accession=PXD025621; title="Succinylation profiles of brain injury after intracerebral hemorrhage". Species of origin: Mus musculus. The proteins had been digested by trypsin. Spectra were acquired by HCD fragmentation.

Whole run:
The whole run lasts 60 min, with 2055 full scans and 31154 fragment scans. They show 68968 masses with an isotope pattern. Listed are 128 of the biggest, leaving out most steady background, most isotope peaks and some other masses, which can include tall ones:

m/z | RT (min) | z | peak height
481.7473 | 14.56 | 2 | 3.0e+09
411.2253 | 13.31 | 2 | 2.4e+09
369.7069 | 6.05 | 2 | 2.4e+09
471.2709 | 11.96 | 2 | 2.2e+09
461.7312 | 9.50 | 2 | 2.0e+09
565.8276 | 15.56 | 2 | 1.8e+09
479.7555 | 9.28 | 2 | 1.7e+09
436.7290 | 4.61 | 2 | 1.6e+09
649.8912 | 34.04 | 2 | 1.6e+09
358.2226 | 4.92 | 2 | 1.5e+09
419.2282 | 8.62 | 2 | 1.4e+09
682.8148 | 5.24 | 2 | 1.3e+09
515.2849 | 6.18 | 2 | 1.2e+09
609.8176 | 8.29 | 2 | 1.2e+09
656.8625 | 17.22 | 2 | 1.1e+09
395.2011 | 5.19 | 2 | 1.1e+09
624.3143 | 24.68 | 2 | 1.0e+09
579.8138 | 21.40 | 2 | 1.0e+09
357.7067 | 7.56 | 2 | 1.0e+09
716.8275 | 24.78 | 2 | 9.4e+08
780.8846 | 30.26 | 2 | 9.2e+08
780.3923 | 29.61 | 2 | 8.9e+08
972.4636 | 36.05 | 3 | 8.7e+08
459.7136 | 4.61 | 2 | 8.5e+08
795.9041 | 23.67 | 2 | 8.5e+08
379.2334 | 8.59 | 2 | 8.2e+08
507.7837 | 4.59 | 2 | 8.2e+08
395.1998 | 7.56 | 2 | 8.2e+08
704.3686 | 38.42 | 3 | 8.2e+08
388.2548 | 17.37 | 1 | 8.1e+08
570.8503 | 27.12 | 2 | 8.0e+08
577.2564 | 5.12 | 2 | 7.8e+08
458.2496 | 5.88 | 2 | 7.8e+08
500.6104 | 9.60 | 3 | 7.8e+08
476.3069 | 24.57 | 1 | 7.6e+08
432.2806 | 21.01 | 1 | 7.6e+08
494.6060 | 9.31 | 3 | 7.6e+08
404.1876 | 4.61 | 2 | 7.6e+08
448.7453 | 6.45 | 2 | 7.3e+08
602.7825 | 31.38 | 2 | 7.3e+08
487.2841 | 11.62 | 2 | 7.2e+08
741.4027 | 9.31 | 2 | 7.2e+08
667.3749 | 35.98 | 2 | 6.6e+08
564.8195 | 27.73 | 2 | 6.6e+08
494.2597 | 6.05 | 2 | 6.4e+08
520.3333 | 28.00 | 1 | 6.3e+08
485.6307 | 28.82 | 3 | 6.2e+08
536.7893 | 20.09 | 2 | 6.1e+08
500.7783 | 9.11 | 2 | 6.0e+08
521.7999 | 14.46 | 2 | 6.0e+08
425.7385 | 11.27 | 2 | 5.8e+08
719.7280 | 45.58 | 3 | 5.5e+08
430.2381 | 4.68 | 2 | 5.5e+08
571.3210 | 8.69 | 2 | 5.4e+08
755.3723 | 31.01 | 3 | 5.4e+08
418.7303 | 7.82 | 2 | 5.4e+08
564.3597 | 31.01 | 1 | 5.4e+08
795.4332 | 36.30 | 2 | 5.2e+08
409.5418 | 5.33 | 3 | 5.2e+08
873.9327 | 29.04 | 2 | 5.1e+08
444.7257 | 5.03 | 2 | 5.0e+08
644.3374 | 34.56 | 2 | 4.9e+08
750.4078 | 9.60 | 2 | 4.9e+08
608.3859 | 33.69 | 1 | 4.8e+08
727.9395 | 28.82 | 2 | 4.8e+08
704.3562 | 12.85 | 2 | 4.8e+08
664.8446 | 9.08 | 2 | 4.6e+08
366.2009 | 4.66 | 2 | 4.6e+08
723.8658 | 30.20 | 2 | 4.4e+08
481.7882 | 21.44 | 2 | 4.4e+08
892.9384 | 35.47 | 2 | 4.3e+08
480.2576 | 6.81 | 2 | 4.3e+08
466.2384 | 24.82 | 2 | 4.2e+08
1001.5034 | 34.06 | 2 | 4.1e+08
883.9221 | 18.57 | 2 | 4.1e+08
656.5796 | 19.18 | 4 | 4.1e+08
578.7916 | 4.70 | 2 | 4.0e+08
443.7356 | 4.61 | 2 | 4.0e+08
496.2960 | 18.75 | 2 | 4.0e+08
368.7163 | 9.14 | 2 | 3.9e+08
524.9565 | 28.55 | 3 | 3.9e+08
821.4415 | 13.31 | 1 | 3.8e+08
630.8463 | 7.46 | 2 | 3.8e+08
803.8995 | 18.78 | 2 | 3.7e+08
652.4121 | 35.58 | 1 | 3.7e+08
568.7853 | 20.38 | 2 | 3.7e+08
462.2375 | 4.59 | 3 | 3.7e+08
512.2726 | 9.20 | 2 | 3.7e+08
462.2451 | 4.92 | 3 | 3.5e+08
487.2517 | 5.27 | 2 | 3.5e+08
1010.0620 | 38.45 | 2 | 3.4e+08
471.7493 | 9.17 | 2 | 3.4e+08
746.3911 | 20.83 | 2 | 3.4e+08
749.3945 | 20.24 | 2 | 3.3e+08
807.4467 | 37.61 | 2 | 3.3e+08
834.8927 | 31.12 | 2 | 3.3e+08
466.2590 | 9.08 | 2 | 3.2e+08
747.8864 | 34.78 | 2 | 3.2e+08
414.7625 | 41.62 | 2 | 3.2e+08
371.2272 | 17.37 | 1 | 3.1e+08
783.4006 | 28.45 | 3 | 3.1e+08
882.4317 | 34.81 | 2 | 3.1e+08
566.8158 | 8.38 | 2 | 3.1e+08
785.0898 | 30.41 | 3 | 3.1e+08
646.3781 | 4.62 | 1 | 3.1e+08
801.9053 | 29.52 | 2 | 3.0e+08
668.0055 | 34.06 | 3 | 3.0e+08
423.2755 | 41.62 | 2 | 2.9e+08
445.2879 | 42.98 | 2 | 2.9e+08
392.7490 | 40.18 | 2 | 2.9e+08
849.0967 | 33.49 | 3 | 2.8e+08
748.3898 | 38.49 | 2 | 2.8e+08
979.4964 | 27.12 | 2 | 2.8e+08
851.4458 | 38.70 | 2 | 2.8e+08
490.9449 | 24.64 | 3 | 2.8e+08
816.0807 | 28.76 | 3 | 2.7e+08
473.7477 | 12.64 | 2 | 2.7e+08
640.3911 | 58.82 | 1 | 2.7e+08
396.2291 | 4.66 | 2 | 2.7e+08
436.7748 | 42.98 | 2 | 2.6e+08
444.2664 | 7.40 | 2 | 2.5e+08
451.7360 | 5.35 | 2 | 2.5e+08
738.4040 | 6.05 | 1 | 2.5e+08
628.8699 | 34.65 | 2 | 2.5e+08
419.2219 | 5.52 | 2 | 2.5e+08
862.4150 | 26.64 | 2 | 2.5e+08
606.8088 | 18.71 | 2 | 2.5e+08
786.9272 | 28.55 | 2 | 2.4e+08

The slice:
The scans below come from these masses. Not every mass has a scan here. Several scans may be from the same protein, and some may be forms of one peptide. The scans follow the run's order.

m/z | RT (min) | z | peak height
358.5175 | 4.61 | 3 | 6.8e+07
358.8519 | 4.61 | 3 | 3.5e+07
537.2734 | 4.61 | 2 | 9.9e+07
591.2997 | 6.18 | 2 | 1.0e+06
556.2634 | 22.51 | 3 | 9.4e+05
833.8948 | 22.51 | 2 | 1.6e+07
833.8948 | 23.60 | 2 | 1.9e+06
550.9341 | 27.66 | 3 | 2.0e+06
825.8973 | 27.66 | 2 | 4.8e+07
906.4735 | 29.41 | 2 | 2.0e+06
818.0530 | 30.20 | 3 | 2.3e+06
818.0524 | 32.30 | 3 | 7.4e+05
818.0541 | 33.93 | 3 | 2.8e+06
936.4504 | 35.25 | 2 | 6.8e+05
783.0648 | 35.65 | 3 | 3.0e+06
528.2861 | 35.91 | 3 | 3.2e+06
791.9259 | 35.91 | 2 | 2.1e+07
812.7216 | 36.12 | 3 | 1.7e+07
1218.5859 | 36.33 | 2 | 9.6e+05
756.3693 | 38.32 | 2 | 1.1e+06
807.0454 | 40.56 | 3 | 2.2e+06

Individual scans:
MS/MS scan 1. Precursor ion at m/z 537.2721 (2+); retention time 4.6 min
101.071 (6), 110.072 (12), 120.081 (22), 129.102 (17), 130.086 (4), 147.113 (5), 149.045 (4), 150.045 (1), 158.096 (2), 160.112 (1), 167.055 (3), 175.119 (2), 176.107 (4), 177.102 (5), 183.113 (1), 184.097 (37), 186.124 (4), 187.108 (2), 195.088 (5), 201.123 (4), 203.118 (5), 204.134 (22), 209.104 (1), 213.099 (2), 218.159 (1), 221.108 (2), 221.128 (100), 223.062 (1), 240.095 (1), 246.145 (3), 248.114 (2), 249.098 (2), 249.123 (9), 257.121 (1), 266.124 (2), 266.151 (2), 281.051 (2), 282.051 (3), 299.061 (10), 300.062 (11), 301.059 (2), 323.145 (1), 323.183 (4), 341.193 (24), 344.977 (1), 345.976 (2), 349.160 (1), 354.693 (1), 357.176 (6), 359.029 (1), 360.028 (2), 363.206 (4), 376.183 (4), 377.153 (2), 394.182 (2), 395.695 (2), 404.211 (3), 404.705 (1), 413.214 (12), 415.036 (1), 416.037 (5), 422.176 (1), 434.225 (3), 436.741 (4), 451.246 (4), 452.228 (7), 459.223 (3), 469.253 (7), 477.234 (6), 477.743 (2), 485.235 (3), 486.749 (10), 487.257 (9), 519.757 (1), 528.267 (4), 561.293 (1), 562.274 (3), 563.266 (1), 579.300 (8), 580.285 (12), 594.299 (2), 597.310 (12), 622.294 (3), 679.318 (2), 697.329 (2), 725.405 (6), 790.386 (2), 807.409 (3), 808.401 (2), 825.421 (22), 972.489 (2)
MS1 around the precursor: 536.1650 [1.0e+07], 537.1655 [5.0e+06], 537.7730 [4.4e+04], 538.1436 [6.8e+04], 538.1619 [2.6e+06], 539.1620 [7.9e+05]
What each peak is:
101.071 immonium Q
110.072 immonium H
120.081 immonium F
129.102 y1-H2O
130.086 y1-NH3
147.113 y1
186.124 y2-H2O
187.108 y2-NH3
195.088 internal HG
204.134 y2
221.128 a2
249.123 b2
266.124 internal QH
323.145 internal QHG
323.183 y3-H2O
341.193 y3
357.176 internal K[+100.0160]Q
376.183 internal FK[+100.0160]
394.182 internal QQH
404.705 y6-NH3++
413.214 y6++
452.228 y4-NH3
459.223 b3-H2O
469.253 y4
477.234 b3
485.235 internal K[+100.0160]QQ
486.749 y7++
528.267 p-H2O++
580.285 y5-NH3
597.310 y5
622.294 internal K[+100.0160]QQH
808.401 y6-NH3
825.421 y6
972.489 y7
Peptide candidates:
- TFK[+100.0160]QQHGK (prob. 99%)
Protein: Citrate synthase, mitochondrial (Cs, Q9CZU6)

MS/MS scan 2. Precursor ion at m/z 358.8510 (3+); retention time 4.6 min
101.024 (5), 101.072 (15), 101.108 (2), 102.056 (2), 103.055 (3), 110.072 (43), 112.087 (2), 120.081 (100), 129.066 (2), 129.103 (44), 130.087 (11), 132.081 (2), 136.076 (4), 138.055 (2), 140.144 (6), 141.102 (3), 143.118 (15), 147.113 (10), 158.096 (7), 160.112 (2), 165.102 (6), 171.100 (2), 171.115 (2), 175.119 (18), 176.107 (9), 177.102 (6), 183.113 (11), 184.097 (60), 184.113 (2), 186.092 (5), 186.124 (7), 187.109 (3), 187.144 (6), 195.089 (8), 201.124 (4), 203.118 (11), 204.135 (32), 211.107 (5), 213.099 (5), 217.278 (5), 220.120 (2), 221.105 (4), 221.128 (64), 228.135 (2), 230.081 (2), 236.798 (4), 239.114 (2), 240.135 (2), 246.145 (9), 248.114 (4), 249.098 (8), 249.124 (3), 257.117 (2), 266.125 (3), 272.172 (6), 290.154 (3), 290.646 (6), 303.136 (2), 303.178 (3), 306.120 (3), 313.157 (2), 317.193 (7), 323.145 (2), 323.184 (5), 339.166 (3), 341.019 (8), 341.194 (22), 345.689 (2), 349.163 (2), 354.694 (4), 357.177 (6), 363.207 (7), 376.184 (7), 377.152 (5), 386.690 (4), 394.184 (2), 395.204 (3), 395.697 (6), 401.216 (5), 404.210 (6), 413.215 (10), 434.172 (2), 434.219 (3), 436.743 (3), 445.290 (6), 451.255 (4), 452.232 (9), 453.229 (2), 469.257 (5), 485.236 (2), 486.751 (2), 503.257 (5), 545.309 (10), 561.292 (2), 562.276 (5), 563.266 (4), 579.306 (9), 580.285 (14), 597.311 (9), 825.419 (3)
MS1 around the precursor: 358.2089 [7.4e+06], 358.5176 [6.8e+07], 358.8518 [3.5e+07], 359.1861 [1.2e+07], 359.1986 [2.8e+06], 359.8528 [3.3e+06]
What each peak is:
101.072 immonium Q
101.108 immonium K
110.072 immonium H
120.081 immonium F
129.103 y1-H2O
130.087 y1-NH3
147.113 y1
171.100 y3++
186.124 y2-H2O
187.109 y2-NH3
195.089 internal HG
204.135 y2
221.128 a2
249.124 b2
266.125 internal QH
290.646 y5-NH3++
323.145 internal QHG
323.184 y3-H2O
341.194 y3
357.177 internal K[+100.0160]Q
394.184 internal QQH
413.215 y6++
469.257 y4
485.236 internal K[+100.0160]QQ
486.751 y7++
580.285 y5-NH3
597.311 y5
825.419 y6
Peptide candidates:
- TFK[+100.0160]QQHGK with an M+1 precursor (prob. 90%)
Protein: Citrate synthase, mitochondrial (Cs, Q9CZU6)

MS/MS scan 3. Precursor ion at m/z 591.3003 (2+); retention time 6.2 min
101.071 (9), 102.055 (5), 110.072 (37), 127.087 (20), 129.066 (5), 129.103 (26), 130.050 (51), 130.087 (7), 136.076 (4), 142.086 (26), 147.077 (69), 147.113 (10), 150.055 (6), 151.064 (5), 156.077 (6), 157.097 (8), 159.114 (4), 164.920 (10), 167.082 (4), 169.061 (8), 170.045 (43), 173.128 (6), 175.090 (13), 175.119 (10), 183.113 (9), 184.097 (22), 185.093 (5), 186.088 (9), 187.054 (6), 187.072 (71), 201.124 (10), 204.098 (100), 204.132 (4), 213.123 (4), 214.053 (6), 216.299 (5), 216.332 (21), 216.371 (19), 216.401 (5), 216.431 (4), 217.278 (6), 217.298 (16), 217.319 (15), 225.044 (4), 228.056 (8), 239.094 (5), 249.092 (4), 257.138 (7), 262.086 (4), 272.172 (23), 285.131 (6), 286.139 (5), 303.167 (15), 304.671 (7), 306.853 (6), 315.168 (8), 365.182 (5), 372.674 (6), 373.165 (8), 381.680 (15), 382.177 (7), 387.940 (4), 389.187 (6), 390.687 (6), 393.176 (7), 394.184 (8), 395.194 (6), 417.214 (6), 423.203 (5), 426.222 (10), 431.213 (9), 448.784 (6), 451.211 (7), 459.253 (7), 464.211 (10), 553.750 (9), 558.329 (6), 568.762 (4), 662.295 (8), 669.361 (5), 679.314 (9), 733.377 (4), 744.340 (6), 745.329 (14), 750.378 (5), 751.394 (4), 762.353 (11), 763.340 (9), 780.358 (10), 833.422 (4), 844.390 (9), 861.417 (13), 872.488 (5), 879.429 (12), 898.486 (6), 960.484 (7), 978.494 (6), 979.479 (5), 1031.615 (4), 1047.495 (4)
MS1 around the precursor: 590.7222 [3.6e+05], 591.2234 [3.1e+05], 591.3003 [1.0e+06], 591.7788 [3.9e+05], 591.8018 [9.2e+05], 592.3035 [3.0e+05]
What each peak is:
101.071 a1
110.072 immonium H
129.066 y1-H2O
129.103 internal VG-CO
130.050 y1-NH3
147.077 y1
157.097 internal VG
173.128 internal TV-CO
183.113 internal TV-H2O
186.088 y2-H2O
187.072 y2-NH3
201.124 internal TV
204.098 y2
286.139 y3-NH3
303.167 y3
381.680 b6-H2O++
382.177 b6-NH3++
390.687 b6++
394.184 b3
431.213 b7-H2O++
451.211 b4
662.295 b5-NH3
679.314 b5
762.353 b6-H2O
763.340 b6-NH3
780.358 b6
861.417 b7-H2O
879.429 b7
960.484 b8-H2O
978.494 b8
Peptide candidates:
- QQHGK[+100.0160]TVVGQ (prob. 90%)
Protein: Citrate synthase, mitochondrial (Cs, Q9CZU6)

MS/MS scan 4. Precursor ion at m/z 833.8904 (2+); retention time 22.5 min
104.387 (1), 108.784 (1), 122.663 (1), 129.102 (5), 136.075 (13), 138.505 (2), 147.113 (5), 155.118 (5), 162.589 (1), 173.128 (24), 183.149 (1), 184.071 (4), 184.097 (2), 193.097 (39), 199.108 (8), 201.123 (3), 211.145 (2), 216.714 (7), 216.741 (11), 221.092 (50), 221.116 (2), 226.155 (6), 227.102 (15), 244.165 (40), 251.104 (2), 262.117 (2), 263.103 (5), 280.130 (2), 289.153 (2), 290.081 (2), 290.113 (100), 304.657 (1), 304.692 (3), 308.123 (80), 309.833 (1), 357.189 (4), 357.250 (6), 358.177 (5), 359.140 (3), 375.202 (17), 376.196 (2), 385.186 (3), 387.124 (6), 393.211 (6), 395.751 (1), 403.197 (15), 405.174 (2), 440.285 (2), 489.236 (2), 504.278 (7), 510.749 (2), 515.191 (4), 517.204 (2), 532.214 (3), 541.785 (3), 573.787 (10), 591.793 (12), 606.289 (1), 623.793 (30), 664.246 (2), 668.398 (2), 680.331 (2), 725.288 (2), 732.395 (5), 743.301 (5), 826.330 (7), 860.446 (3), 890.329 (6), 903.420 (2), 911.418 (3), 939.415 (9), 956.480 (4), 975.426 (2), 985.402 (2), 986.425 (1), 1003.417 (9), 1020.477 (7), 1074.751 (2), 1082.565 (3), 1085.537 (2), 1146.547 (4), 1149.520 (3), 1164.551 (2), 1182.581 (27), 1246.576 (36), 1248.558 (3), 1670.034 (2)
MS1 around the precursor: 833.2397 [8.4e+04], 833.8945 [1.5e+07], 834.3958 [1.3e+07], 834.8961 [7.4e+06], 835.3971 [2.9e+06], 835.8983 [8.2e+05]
What each peak is:
129.102 y1-H2O
136.075 immonium Y
147.113 y1
173.128 internal SI-CO
183.149 internal IP-CO
193.097 a2
199.108 internal PE-CO
201.123 internal SI
211.145 internal IP
221.092 b2
226.155 y2-H2O
227.102 internal PE
244.165 y2
251.104 internal YS
280.130 a3
290.081 internal EC[+57.0215]
290.113 b3-H2O
308.123 b3
357.250 y3
358.177 internal M[+15.9949]LP
403.197 b4-H2O
440.285 y4-CH4SO
489.236 internal K[+100.0160]M[+15.9949]L
504.278 y4
510.749 y7++
515.191 internal PEC[+57.0215]Q
517.204 internal C[+57.0215]QK[+100.0160]
591.793 y9-CH4SO++
623.793 y9++
664.246 internal C[+57.0215]QK[+100.0160]M[+15.9949]
668.398 y5-CH4SO
680.331 y10++
732.395 y5
743.301 internal PEC[+57.0215]QK[+100.0160]
860.446 y6
956.480 y7-CH4SO
1020.477 y7
1149.520 y8
1182.581 y9-CH4SO
1246.576 y9
Peptide candidates:
- GYSIPEC[+57.0215]QK[+100.0160]M[+15.9949]LPK (prob. 99%)
Protein: Citrate synthase, mitochondrial (Cs, Q9CZU6)

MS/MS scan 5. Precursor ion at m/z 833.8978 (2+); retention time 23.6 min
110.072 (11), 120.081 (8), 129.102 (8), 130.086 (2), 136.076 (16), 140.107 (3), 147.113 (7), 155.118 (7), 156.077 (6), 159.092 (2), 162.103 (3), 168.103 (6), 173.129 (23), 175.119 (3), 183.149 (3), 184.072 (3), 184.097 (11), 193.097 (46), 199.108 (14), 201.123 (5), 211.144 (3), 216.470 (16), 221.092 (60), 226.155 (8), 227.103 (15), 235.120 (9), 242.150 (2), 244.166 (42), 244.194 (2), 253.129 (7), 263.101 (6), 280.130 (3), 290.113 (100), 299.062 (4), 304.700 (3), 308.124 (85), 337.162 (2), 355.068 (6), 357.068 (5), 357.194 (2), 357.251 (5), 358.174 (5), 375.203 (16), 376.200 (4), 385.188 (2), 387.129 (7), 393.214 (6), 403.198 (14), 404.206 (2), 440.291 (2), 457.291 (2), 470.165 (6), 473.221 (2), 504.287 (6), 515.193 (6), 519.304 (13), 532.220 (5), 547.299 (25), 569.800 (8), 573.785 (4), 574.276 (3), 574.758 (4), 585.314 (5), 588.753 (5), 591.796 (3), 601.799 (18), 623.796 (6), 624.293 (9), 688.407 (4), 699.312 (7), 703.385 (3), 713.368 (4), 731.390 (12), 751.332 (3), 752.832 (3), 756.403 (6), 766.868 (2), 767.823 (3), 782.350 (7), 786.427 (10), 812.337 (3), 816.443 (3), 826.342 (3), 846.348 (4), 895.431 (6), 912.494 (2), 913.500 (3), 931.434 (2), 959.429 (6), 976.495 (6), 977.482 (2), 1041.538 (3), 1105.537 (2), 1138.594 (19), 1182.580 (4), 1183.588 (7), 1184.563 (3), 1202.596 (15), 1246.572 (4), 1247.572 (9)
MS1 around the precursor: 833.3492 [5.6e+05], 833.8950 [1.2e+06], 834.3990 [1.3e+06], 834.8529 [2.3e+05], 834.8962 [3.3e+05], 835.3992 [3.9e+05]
Same precursor as scan 4. Recurring here: scan 4's b2, b3, y1, y2, y3, y4, y9 and y9++.
What each peak is:
129.102 y1-H2O
130.086 y1-NH3
136.076 immonium Y
147.113 y1
173.129 internal SI-CO
183.149 internal IP-CO
193.097 a2
199.108 internal PE-CO
201.123 internal SI
211.144 internal IP
221.092 b2
226.155 y2-H2O
227.103 internal PE
244.166 y2
280.130 a3
290.113 b3-H2O
308.124 b3
357.251 y3
403.198 b4-H2O
440.291 y4-CH4SO
504.287 y4
515.193 internal PEC[+57.0215]Q
591.796 y9-CH4SO++
623.796 y9++
1182.580 y9-CH4SO
1246.572 y9
Peptide candidates:
- GYSIPEC[+57.0215]QK[+100.0160]M[+15.9949]LPK (prob. 98%)
Protein: Citrate synthase, mitochondrial (Cs, Q9CZU6)

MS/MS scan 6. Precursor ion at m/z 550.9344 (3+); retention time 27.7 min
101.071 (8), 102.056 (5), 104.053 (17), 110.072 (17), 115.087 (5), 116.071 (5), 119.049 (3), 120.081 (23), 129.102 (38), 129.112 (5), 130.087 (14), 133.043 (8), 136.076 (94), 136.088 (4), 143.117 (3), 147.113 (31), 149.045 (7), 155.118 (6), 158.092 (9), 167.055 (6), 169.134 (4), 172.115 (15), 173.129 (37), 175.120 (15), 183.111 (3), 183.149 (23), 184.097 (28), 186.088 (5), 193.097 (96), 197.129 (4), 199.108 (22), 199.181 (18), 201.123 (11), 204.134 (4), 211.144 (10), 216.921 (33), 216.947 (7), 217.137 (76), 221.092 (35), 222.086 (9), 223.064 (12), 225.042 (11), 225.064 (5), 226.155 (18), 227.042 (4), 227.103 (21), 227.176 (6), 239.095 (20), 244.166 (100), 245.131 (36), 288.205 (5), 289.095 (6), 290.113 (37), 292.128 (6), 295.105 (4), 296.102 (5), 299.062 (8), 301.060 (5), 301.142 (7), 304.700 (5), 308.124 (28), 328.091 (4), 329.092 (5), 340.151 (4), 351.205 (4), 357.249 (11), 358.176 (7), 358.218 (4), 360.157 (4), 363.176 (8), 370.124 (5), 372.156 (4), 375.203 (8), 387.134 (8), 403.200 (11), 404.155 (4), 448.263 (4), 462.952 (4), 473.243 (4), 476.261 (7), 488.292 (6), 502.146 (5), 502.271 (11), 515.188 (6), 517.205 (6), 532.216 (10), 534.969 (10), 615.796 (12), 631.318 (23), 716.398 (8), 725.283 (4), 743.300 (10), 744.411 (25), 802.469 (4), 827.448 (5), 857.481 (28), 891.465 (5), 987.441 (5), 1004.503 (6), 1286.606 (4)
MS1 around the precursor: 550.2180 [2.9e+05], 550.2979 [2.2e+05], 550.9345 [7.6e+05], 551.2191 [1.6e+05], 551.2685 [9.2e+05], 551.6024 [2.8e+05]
Relative to scan 4, the neutral mass is about 15.98 Da lighter. Shared peaks include that scan's b2, b3, y1, y2 and y3. Moved by the same mass, divided by the ion's charge: scan 4's y4 to 488.292, y5 to 716.398, y9++ to 615.796.
What each peak is:
101.071 immonium Q
102.056 immonium E
104.053 immonium M
129.102 y1-H2O
130.087 y1-NH3
133.043 immonium C(cam)
136.076 immonium Y
147.113 y1
193.097 a2
221.092 b2
226.155 y2-H2O
244.166 y2
290.113 b3-H2O
308.124 b3
357.249 y3
387.134 internal PEC[+57.0215]
403.200 b4-H2O
473.243 internal K[+100.0160]ML
488.292 y4
515.188 internal PEC[+57.0215]Q
517.205 internal C[+57.0215]QK[+100.0160]
615.796 y9++
716.398 y5
743.300 internal PEC[+57.0215]QK[+100.0160]
Peptide candidates:
- GYSIPEC[+57.0215]QK[+100.0160]MLPK (prob. 99%)
Protein: Citrate synthase, mitochondrial (Cs, Q9CZU6)

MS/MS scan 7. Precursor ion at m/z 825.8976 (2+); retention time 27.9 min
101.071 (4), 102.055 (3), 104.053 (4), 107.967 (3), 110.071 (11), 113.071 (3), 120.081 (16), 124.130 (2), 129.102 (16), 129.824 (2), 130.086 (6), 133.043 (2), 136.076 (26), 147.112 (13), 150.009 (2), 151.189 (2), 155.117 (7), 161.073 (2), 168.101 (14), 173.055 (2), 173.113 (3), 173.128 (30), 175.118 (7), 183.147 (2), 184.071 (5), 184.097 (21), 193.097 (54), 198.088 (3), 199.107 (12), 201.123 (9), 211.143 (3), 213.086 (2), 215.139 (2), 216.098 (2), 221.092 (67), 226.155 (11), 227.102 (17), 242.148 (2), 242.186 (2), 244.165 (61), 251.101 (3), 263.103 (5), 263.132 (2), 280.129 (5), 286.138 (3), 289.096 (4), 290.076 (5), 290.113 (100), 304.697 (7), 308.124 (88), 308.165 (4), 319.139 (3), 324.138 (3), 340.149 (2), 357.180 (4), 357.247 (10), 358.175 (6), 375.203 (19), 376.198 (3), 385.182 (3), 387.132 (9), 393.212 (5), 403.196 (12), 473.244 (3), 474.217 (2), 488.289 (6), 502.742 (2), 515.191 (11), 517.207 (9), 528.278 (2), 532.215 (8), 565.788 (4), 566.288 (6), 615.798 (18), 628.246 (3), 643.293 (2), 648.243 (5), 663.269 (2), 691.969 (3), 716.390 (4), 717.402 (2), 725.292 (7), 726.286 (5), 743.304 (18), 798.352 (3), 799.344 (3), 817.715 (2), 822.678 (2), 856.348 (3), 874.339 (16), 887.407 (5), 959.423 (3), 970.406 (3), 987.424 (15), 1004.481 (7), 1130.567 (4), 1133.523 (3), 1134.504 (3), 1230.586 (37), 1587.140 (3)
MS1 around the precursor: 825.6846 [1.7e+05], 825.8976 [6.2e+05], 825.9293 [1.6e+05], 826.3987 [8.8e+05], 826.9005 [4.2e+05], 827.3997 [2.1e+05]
The same neutral mass as scan 6, in a different charge state and at about the same time. Recurring here: that scan's b2, b3, y1, y2, y3, y4, y5 and y9++.
What each peak is:
101.071 immonium Q
102.055 immonium E
104.053 immonium M
129.102 y1-H2O
130.086 y1-NH3
133.043 immonium C(cam)
136.076 immonium Y
147.112 y1
173.128 internal SI-CO
183.147 internal IP-CO
193.097 a2
199.107 internal PE-CO
201.123 internal SI
211.143 internal IP
221.092 b2
226.155 y2-H2O
227.102 internal PE
244.165 y2
251.101 internal YS
280.129 a3
289.096 internal C[+57.0215]Q
290.113 b3-H2O
308.124 b3
357.247 y3
387.132 internal PEC[+57.0215]
403.196 b4-H2O
473.244 internal K[+100.0160]ML
488.289 y4
502.742 y7++
515.191 internal PEC[+57.0215]Q
517.207 internal C[+57.0215]QK[+100.0160]
615.798 y9++
648.243 internal C[+57.0215]QK[+100.0160]M
716.390 y5
743.304 internal PEC[+57.0215]QK[+100.0160]
874.339 internal PEC[+57.0215]QK[+100.0160]M
1004.481 y7
1133.523 y8
1230.586 y9
Peptide candidates:
- GYSIPEC[+57.0215]QK[+100.0160]MLPK (prob. 99%)
Protein: Citrate synthase, mitochondrial (Cs, Q9CZU6)

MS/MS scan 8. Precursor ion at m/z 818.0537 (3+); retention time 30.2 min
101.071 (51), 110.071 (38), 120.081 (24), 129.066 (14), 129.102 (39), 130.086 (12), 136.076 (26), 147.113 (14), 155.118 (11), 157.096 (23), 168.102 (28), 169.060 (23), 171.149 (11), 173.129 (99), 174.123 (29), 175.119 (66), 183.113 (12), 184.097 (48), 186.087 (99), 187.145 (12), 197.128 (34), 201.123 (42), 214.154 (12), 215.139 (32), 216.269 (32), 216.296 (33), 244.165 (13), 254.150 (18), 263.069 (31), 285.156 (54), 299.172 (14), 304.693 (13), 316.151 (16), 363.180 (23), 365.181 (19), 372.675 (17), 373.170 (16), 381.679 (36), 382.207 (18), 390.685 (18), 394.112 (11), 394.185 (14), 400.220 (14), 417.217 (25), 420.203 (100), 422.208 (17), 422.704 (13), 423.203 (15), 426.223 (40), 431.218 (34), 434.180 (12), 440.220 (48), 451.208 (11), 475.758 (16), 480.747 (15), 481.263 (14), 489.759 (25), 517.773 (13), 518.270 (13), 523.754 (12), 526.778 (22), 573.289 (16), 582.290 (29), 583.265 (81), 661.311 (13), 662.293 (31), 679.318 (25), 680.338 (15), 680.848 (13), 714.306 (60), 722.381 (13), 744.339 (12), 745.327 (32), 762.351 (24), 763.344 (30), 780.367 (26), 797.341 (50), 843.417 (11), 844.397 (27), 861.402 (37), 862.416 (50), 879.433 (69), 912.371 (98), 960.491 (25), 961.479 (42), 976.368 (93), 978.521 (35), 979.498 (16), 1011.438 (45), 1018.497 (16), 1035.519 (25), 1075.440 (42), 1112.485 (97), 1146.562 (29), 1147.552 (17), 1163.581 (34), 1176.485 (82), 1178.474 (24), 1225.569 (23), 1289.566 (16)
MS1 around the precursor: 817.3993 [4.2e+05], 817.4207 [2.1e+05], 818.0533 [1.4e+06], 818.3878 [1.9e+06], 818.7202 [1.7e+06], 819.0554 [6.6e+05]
Compared with scan 3, the neutral mass is about 1270.55 Da heavier. The peaks in common include that scan's b3, b4, b5, b6, b6++ and b7.
What each peak is:
101.071 a1
110.071 immonium H
129.102 internal VG-CO
136.076 immonium Y
157.096 internal VG
173.129 internal TV-CO
175.119 y1
183.113 internal TV-H2O
186.087 internal GQ
187.145 internal IT-CO
197.128 internal IT-H2O
201.123 internal TV
215.139 internal IT
263.069 internal DM[+15.9949]
285.156 internal VGQ
299.172 internal GQI
316.151 internal TVD
363.180 y3
381.679 b6-H2O++
390.685 b6++
394.112 internal DM[+15.9949]M
394.185 b3
400.220 internal GQIT
420.203 y4
431.218 b7-H2O++
434.180 b4-NH3
440.220 b7++
451.208 b4
480.747 b8-H2O++
489.759 b8++
518.270 b9++
573.289 b10-H2O++
582.290 b10++
583.265 y5
661.311 b5-H2O
662.293 b5-NH3
679.318 b5
680.848 b12-NH3++
714.306 y6
762.351 b6-H2O
763.344 b6-NH3
780.367 b6
797.341 y7-CH4SO
861.402 b15-NH3++
862.416 b7-NH3
879.433 b7
912.371 y8-CH4SO
960.491 b8-H2O
961.479 b8-NH3
976.368 y8
1011.438 y9-CH4SO
1018.497 b9-NH3
1035.519 b9
1075.440 y9
1112.485 y10-CH4SO
1146.562 b10-NH3
1163.581 b10
1176.485 y10
1225.569 y11-CH4SO
1289.566 y11
Peptide candidates:
- QQHGK[+100.0160]TVVGQITVDM[+15.9949]MYGGMR (prob. 95%)
Protein: Citrate synthase, mitochondrial (Cs, Q9CZU6)

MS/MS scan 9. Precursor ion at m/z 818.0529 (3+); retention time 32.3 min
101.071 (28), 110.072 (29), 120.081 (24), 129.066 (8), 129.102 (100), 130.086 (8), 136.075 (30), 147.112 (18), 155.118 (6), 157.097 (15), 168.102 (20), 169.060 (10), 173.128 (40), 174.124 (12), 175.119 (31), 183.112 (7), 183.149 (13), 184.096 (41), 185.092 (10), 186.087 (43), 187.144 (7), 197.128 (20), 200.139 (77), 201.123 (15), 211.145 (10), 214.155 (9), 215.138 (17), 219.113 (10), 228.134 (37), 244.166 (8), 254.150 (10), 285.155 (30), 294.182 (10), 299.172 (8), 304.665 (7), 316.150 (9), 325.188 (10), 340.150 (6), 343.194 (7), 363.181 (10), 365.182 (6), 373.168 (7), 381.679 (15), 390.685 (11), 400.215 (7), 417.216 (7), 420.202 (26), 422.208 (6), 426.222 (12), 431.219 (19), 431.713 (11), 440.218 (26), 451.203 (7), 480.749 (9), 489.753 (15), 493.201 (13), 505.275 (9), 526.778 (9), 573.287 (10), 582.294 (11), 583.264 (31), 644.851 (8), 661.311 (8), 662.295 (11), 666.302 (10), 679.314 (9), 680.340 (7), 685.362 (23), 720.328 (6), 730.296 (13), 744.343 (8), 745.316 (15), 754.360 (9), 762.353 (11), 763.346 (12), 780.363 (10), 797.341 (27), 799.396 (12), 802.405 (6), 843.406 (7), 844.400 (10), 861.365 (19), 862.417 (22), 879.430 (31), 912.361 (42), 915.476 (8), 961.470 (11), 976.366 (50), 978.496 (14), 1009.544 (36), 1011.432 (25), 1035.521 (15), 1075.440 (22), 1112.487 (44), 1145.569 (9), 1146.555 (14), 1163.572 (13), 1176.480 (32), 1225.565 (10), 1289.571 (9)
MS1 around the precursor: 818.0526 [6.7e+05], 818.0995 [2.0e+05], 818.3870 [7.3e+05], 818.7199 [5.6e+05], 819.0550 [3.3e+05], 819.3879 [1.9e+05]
The same precursor as scan 8, but 2 min later. A modification may sit on another residue here, which would move the fragments between the two sites. Shared peaks include scan 8's y1, y3, y4, y5, y8, y9, y10 and y11.
What each peak is:
101.071 a1
110.072 immonium H
136.075 immonium Y
175.119 y1
285.155 internal VGQ
299.172 internal GQI
316.150 internal TVD
325.188 internal QIT-H2O
343.194 internal QIT
363.181 y3
381.679 b6-H2O++
390.685 b6++
400.215 internal GQIT
420.202 y4
440.218 b7++
451.203 b4
480.749 b8-H2O++
489.753 b8++
573.287 b10-H2O++
582.294 b10++
583.264 y5
666.302 y6-CH4SO
679.314 b5
730.296 y6
762.353 b6-H2O
780.363 b6
797.341 y7-CH4SO
879.430 b7
961.470 b8-NH3
976.366 y8
978.496 b8
1011.432 y9-CH4SO
1035.521 b9
1075.440 y9
1112.487 y10-CH4SO
1145.569 b10-H2O
1146.555 b10-NH3
1163.572 b10
1176.480 y10
1225.565 y11-CH4SO
1289.571 y11
Peptide candidates:
- QQHGK[+100.0160]TVVGQITVDMM[+15.9949]YGGMR (prob. 95%)
Protein: Citrate synthase, mitochondrial (Cs, Q9CZU6)

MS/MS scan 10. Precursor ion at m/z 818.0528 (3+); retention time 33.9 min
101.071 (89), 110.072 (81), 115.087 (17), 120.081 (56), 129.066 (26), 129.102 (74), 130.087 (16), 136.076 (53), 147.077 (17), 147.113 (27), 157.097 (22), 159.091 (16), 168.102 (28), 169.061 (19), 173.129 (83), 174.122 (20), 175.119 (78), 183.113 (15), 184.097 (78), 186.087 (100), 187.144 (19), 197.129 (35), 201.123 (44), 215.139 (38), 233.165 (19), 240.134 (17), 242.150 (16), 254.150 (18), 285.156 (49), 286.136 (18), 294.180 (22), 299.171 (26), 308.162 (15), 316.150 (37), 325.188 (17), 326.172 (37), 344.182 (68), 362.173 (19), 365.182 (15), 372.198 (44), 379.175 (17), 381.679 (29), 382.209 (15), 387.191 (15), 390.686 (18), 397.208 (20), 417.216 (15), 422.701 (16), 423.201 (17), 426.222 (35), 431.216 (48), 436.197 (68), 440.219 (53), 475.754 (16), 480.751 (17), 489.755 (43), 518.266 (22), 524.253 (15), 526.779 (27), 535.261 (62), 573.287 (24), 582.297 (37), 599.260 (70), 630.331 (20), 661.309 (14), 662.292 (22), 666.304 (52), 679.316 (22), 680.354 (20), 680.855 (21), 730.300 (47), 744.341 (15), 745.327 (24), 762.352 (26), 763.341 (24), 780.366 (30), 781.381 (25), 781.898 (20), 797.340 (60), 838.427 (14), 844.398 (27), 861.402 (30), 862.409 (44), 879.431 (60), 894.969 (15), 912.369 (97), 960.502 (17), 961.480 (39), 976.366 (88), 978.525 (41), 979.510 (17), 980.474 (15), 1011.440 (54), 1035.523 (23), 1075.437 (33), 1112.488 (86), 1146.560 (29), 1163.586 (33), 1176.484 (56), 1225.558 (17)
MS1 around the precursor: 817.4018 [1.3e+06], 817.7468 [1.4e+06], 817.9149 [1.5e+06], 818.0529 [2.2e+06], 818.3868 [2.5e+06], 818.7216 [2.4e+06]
Same precursor as scan 9, but 2 min later. A modification may sit on another residue here, which would move the fragments between the two sites. Recurring here: that scan's b9, b10, b10++, y1, y6, y8, y9 and y10.
What each peak is:
101.071 a1
110.072 immonium H
129.102 internal VG-CO
136.076 immonium Y
157.097 internal VG
173.129 internal TV-CO
175.119 y1
183.113 internal TV-H2O
186.087 internal GQ
187.144 internal IT-CO
197.129 internal IT-H2O
201.123 internal TV
215.139 internal IT
242.150 internal QI
285.156 internal VGQ
299.171 internal GQI
316.150 internal TVD
372.198 y4-CH4SO
379.175 y3
381.679 b6-H2O++
390.686 b6++
423.201 internal HGK[+100.0160]
431.216 b7-H2O++
436.197 y4
440.219 b7++
480.751 b8-H2O++
489.755 b8++
518.266 b9++
535.261 y5-CH4SO
573.287 b10-H2O++
582.297 b10++
599.260 y5
661.309 b5-H2O
662.292 b5-NH3
666.304 y6-CH4SO
679.316 b5
680.354 b12-H2O++
680.855 b12-H2O++ M+1
730.300 y6
762.352 b6-H2O
763.341 b6-NH3
780.366 b6
797.340 y7-CH4SO
862.409 b7-NH3
879.431 b7
912.369 y8-CH4SO
961.480 b8-NH3
976.366 y8
1011.440 y9-CH4SO
1035.523 b9
1075.437 y9
1112.488 y10-CH4SO
1146.560 b10-NH3
1163.586 b10
1176.484 y10
Peptide candidates:
- QQHGK[+100.0160]TVVGQITVDMMYGGM[+15.9949]R (prob. 99%)
Protein: Citrate synthase, mitochondrial (Cs, Q9CZU6)

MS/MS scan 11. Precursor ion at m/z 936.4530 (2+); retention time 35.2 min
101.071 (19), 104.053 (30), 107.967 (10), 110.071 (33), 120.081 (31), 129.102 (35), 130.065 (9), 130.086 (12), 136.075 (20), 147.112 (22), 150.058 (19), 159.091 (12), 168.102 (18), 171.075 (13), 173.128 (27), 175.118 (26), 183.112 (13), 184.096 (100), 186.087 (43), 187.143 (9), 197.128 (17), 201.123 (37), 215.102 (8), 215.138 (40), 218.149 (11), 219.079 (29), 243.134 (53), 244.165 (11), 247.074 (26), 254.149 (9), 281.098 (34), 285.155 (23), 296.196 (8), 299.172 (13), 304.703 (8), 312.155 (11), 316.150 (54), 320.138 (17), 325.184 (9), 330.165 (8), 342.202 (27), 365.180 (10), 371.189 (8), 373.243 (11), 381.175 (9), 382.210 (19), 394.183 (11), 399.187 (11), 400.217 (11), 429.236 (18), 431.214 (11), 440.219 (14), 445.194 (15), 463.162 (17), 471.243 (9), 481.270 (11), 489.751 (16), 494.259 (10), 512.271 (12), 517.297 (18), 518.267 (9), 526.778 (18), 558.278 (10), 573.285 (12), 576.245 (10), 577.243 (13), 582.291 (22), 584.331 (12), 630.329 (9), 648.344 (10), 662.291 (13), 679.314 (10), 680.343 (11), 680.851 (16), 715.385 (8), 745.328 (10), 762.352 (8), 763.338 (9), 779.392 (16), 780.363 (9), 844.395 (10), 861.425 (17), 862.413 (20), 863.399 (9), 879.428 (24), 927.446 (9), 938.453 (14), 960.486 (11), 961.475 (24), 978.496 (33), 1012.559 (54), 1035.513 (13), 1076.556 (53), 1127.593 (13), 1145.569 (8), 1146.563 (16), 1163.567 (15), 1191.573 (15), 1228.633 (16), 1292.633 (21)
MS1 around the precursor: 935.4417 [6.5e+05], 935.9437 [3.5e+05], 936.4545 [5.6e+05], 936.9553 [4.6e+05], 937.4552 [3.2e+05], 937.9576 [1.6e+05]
Against scan 3, this peptide measures about 690.31 Da heavier. The peaks in common include scan 3's b3, b5, b6, b7 and b8.
What each peak is:
101.071 a1
104.053 immonium M
110.071 immonium H
150.058 y1
281.098 y2
285.155 internal VGQ
299.172 internal GQI
316.150 internal TVD
394.183 b3
400.217 internal GQIT
429.236 internal K[+100.0160]TV
489.751 b8++
518.267 b9++
573.285 b10-H2O++
582.291 b10++
662.291 b5-NH3
679.314 b5
680.851 b12-NH3++
762.352 b6-H2O
763.338 b6-NH3
780.363 b6
861.425 b7-H2O
879.428 b7
927.446 p-H2O++
960.486 b8-H2O
961.475 b8-NH3
978.496 b8
1035.513 b9
1145.569 b10-H2O
1163.567 b10
Peptide candidates:
- QQHGK[+100.0160]TVVGQITVDMM (prob. 90%)
Protein: Citrate synthase, mitochondrial (Cs, Q9CZU6)

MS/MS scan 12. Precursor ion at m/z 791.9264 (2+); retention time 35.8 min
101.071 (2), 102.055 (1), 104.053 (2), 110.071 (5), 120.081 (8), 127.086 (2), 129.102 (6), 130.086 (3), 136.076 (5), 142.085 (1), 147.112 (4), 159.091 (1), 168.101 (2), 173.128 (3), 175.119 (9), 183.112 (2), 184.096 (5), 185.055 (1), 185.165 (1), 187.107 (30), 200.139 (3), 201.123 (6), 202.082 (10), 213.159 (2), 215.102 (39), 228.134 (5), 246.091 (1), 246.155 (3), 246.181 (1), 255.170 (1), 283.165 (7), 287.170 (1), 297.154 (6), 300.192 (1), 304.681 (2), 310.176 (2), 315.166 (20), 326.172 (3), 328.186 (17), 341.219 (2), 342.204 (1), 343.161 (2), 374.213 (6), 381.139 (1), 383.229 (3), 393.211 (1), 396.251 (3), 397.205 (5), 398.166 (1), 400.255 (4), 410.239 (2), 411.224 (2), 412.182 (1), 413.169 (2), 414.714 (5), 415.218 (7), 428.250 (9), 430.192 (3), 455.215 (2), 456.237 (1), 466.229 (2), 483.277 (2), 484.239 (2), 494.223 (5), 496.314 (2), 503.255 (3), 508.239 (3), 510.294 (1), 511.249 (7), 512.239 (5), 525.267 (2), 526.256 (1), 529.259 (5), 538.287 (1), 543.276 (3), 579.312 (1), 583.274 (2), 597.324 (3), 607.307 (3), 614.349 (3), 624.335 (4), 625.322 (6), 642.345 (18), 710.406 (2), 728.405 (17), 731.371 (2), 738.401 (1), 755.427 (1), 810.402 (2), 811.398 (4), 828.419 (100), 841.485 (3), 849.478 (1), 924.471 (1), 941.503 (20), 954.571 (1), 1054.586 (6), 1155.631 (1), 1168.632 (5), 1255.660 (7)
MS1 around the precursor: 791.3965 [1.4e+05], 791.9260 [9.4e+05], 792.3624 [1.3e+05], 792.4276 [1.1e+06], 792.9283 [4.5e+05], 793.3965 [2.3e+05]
What each peak is:
101.071 immonium Q
102.055 immonium E
173.128 internal LS-CO
175.119 y1
183.112 internal LS-H2O
185.165 internal VL-CO
187.107 a2
200.139 internal NL-CO
201.123 internal LS
202.082 internal SN
213.159 internal VL
215.102 b2
228.134 internal NL
246.155 y2
297.154 internal LSN-H2O
300.192 a3
310.176 b3-H2O
315.166 internal LSN
326.172 internal PK[+100.0160]
328.186 b3
341.219 internal NLI
374.213 y3
397.205 b4-H2O
414.714 y6++
415.218 b4
428.250 internal LSNL
455.215 internal PK[+100.0160]E
503.255 y4
511.249 b5-H2O
512.239 b5-NH3
529.259 b5
583.274 internal PK[+100.0160]EQ
614.349 a6
624.335 b6-H2O
625.322 b6-NH3
642.345 b6
731.371 y5
738.401 b7-NH3
755.427 b7
810.402 y6-H2O
811.398 y6-NH3
828.419 y6
924.471 y7-NH3
941.503 y7
1054.586 y8
1168.632 y9
1255.660 y10
Peptide candidates:
- DVLSNLIPK[+100.0160]EQAR (prob. 99%)
Protein: Citrate synthase, mitochondrial (Cs, Q9CZU6)

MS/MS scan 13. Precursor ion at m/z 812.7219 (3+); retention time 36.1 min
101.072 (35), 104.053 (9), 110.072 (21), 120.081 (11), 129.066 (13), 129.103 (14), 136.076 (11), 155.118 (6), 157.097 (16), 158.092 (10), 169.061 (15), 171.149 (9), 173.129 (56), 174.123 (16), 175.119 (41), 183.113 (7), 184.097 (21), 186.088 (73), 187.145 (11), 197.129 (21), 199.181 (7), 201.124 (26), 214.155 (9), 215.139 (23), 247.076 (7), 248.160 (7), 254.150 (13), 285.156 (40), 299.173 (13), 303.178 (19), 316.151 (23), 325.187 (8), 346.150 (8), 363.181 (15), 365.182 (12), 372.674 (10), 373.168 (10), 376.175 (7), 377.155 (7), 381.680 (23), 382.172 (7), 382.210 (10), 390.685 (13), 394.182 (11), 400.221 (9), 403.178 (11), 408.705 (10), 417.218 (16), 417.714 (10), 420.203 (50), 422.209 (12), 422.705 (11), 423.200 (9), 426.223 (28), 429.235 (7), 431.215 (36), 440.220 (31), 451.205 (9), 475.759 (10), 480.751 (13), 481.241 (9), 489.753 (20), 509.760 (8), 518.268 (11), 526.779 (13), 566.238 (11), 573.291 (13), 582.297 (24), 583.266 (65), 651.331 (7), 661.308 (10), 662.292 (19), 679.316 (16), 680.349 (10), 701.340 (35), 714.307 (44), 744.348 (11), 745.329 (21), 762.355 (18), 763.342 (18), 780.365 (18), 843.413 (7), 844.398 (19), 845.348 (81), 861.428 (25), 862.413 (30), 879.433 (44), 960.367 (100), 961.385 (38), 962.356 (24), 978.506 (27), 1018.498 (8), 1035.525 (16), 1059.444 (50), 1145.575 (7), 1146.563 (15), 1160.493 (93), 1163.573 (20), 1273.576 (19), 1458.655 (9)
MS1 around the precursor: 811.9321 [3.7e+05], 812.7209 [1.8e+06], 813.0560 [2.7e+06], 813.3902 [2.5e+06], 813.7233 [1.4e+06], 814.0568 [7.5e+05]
Against scan 10, this peptide measures about 15.99 Da lighter. The peaks in common include scan 10's b7, b7++, b8++, b9, b9++, b10, b10++ and y1. Moved by the same mass: scan 10's y3 to 363.181, y4 to 420.203, y5 to 583.266, y6 to 714.307, y8 to 960.367.
What each peak is:
101.072 a1
104.053 immonium M
110.072 immonium H
129.103 internal VG-CO
136.076 immonium Y
157.097 internal VG
158.092 y1-NH3
173.129 internal TV-CO
175.119 y1
183.113 internal TV-H2O
186.088 internal GQ
187.145 internal IT-CO
197.129 internal IT-H2O
201.124 internal TV
215.139 internal IT
247.076 internal DM
285.156 internal VGQ
299.173 internal GQI
316.151 internal TVD
363.181 y3
376.175 b3-H2O
377.155 b3-NH3
381.680 b6-H2O++
382.172 b6-NH3++
390.685 b6++
394.182 b3
400.221 internal GQIT
403.178 y4-NH3
420.203 y4
423.200 internal HGK[+100.0160]
429.235 internal K[+100.0160]TV
431.215 b7-H2O++
440.220 b7++
451.205 b4
480.751 b8-H2O++
481.241 b8-NH3++
489.753 b8++
518.268 b9++
566.238 y5-NH3
573.291 b10-H2O++
582.297 b10++
583.266 y5
661.308 b5-H2O
662.292 b5-NH3
679.316 b5
680.349 b12-H2O++
714.307 y6
762.355 b6-H2O
763.342 b6-NH3
780.365 b6
845.348 y7
861.428 b7-H2O
862.413 b7-NH3
879.433 b7
960.367 y8
978.506 b8
1018.498 b9-NH3
1035.525 b9
1059.444 y9
1145.575 b10-H2O
1146.563 b10-NH3
1160.493 y10
1163.573 b10
1273.576 y11
1458.655 y13
Peptide candidates:
- QQHGK[+100.0160]TVVGQITVDMMYGGMR (prob. 99%)
Protein: Citrate synthase, mitochondrial (Cs, Q9CZU6)

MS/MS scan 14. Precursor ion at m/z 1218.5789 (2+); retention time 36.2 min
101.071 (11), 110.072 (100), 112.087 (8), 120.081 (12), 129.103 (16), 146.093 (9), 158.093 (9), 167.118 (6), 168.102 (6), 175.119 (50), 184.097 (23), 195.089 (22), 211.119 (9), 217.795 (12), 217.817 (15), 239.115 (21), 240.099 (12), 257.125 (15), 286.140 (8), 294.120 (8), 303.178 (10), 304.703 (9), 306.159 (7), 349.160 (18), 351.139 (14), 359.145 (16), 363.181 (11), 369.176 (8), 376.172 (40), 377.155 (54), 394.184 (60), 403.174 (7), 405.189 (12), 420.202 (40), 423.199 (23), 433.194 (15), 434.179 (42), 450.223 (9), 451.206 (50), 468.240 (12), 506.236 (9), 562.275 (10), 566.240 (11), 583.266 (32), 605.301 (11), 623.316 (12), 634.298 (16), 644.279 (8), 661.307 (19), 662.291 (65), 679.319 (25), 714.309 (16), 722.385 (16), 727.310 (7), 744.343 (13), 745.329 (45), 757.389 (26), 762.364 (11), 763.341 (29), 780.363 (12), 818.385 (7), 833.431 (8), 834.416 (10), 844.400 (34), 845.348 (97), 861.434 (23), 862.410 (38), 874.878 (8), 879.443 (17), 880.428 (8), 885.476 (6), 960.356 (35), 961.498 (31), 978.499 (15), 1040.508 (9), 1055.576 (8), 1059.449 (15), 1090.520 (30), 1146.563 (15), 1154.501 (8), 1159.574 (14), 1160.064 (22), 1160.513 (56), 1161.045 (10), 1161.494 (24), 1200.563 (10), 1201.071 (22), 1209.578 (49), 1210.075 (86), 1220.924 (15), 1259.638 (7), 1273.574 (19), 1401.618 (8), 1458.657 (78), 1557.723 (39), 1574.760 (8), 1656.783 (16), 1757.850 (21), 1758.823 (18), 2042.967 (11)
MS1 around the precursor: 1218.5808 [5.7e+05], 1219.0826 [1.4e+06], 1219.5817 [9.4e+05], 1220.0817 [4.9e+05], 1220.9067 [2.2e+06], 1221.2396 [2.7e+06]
The same neutral mass as scan 13, at another charge and at about the same time. Shared peaks include that scan's y3, y4, y5, y6, y7, y9, y11 and y13.
What each peak is:
101.071 a1
110.072 immonium H
112.087 immonium R-NH3
158.093 y1-NH3
175.119 y1
195.089 internal HG
239.115 b2-H2O
240.099 b2-NH3
257.125 b2
286.140 internal GK[+100.0160]
306.159 y2
363.181 y3
376.172 b3-H2O
377.155 b3-NH3
394.184 b3
403.174 y4-NH3
420.202 y4
423.199 internal HGK[+100.0160]
433.194 b4-H2O
434.179 b4-NH3
451.206 b4
566.240 y5-NH3
583.266 y5
661.307 b5-H2O
662.291 b5-NH3
679.319 b5
714.309 y6
763.341 b6-NH3
780.363 b6
845.348 y7
862.410 b7-NH3
978.499 b8
1059.449 y9
1090.520 y19++
1146.563 b10-NH3
1209.578 p-H2O++
1210.075 p-NH3++
1259.638 b11-NH3
1273.574 y11
1458.657 y13
1557.723 y14
1656.783 y15
1757.850 y16
2042.967 y18
Peptide candidates:
- QQHGK[+100.0160]TVVGQITVDMMYGGMR (prob. 99%)
Protein: Citrate synthase, mitochondrial (Cs, Q9CZU6)

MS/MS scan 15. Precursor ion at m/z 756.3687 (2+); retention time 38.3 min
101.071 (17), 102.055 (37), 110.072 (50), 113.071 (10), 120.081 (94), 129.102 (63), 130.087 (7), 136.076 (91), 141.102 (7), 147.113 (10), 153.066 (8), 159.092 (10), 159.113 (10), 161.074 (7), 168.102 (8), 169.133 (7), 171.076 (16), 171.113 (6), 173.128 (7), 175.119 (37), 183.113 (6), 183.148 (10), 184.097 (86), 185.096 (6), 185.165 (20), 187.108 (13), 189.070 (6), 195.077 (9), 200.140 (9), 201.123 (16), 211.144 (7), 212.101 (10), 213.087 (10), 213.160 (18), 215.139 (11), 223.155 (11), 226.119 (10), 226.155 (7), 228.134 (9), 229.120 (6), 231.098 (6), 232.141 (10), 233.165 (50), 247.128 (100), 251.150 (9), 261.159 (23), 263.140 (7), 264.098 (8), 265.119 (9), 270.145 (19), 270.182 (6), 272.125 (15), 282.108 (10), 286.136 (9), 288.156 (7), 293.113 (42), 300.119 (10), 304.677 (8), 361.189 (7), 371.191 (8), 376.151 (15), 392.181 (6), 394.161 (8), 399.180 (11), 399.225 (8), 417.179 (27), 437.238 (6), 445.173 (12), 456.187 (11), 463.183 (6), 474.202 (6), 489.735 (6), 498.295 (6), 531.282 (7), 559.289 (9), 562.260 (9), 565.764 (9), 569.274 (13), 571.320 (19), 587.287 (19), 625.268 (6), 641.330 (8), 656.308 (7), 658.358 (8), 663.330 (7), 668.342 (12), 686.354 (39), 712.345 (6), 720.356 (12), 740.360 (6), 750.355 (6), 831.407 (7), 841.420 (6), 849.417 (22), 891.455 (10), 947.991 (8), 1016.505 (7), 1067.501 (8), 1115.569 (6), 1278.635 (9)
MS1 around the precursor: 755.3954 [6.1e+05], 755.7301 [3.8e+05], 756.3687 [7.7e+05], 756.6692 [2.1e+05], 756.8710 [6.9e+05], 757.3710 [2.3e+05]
What each peak is:
102.055 immonium E
136.076 immonium Y
161.074 a2
189.070 b2
229.120 y2-H2O
247.128 y2
270.145 internal TSV-H2O
270.182 internal GLV
288.156 internal TSV
376.151 internal YET-H2O
392.181 internal VYE
394.161 internal YET
399.225 internal K[+100.0160]GL
417.179 b3
456.187 b4-H2O
474.202 b4
489.735 b8++
498.295 internal K[+100.0160]GLV
559.289 a5
569.274 b5-H2O
587.287 b5
658.358 a6
668.342 b6-H2O
686.354 b6
831.407 b7-H2O
849.417 b7
Peptide candidates:
- GMK[+100.0160]GLVYETSVLD (prob. 90%)
Protein: Citrate synthase, mitochondrial (Cs, Q9CZU6)

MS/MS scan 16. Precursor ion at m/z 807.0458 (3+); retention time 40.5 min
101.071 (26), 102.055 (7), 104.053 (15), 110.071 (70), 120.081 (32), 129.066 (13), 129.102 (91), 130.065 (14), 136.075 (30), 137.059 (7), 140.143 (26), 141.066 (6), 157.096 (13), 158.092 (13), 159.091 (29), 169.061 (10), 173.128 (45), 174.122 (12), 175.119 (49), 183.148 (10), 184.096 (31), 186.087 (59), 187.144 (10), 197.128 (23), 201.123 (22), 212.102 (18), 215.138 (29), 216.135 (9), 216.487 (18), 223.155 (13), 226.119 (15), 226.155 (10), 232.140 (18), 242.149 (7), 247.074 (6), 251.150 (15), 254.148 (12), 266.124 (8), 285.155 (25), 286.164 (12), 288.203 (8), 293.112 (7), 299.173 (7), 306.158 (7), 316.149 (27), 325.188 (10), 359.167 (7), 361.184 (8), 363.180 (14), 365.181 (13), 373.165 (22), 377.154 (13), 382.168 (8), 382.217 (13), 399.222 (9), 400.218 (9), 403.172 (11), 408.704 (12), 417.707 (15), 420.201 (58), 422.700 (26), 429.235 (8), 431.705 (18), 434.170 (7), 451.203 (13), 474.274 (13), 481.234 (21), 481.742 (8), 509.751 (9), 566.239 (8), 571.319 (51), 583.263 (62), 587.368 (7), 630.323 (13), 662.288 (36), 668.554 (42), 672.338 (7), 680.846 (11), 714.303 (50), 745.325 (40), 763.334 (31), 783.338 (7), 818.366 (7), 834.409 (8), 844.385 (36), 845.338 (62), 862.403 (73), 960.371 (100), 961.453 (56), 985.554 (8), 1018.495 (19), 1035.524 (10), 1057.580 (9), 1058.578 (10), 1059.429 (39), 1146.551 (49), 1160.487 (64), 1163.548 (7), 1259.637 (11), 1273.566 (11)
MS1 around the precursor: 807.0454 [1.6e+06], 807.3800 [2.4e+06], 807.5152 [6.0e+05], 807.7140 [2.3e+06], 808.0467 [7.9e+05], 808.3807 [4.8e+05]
Compared with scan 14, this peptide measures about 17.03 Da lighter. Shared peaks include scan 14's y2, y3, y4, y5, y6, y7, y9 and y11. Shifted by that mass: scan 14's b3 to 377.154, b5 to 662.288, b6 to 763.334.
What each peak is:
101.071 immonium Q
104.053 immonium M
110.071 immonium H
129.102 internal VG-CO
136.075 immonium Y
157.096 internal VG
158.092 y1-NH3
173.128 internal TV-CO
175.119 y1
186.087 internal GQ
187.144 internal IT-CO
197.128 internal IT-H2O
201.123 internal TV
212.102 a2
215.138 internal IT
242.149 internal QI
247.074 internal DM
266.124 internal QH
285.155 internal VGQ
299.173 internal GQI
306.158 y2
316.149 internal TVD
363.180 y3
373.165 b6-H2O++
377.154 b3
382.168 b6++
400.218 internal GQIT
403.172 y4-NH3
420.201 y4
422.700 b7-H2O++
429.235 internal K[+100.0160]TV
431.705 b7++
481.234 b8++
509.751 b9++
566.239 y5-NH3
583.263 y5
630.323 b11++
662.288 b5
672.338 b12-NH3++
680.846 b12++
714.303 y6
745.325 b6-H2O
763.334 b6
834.409 a7
844.385 b7-H2O
845.338 y7
862.403 b7
960.371 y8
1018.495 b9
1059.429 y9
1146.551 b10
1160.487 y10
1259.637 b11
1273.566 y11
Peptide candidates:
- [-17.0265]-QQHGK[+100.0160]TVVGQITVDMMYGGMR (prob. 99%)
Protein: Citrate synthase, mitochondrial (Cs, Q9CZU6)

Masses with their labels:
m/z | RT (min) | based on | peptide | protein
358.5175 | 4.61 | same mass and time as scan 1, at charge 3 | TFK[+100.0160]QQHGK | Cs
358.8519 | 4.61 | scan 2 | TFK[+100.0160]QQHGK with an M+1 precursor | Cs
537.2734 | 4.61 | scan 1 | TFK[+100.0160]QQHGK | Cs
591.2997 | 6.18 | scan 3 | QQHGK[+100.0160]TVVGQ | Cs
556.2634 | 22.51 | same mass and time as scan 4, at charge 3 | GYSIPEC[+57.0215]QK[+100.0160]M[+15.9949]LPK | Cs
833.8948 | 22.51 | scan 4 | GYSIPEC[+57.0215]QK[+100.0160]M[+15.9949]LPK | Cs
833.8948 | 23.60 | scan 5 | GYSIPEC[+57.0215]QK[+100.0160]M[+15.9949]LPK | Cs
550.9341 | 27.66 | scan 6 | GYSIPEC[+57.0215]QK[+100.0160]MLPK | Cs
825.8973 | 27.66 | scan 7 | GYSIPEC[+57.0215]QK[+100.0160]MLPK | Cs
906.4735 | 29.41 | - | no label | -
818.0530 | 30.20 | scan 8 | QQHGK[+100.0160]TVVGQITVDM[+15.9949]MYGGMR | Cs
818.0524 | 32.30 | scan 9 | QQHGK[+100.0160]TVVGQITVDMM[+15.9949]YGGMR | Cs
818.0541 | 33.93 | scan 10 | QQHGK[+100.0160]TVVGQITVDMMYGGM[+15.9949]R | Cs
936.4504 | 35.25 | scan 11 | QQHGK[+100.0160]TVVGQITVDMM | Cs
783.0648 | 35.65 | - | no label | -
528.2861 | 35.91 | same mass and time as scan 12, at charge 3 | DVLSNLIPK[+100.0160]EQAR | Cs
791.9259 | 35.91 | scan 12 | DVLSNLIPK[+100.0160]EQAR | Cs
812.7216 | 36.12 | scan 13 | QQHGK[+100.0160]TVVGQITVDMMYGGMR | Cs
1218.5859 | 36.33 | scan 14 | QQHGK[+100.0160]TVVGQITVDMMYGGMR | Cs
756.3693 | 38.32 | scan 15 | GMK[+100.0160]GLVYETSVLD | Cs
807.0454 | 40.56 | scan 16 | [-17.0265]-QQHGK[+100.0160]TVVGQITVDMMYGGMR | Cs

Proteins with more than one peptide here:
- Scans 1, 2, 3, 4, 5, 6, 7, 8, 9, 10, 11, 12, 13, 14, 15 and 16: 7 peptides of Citrate synthase, mitochondrial (Cs, Q9CZU6). These scans cover residues 35-47, 50-86 and 95-107 of its 464 residues.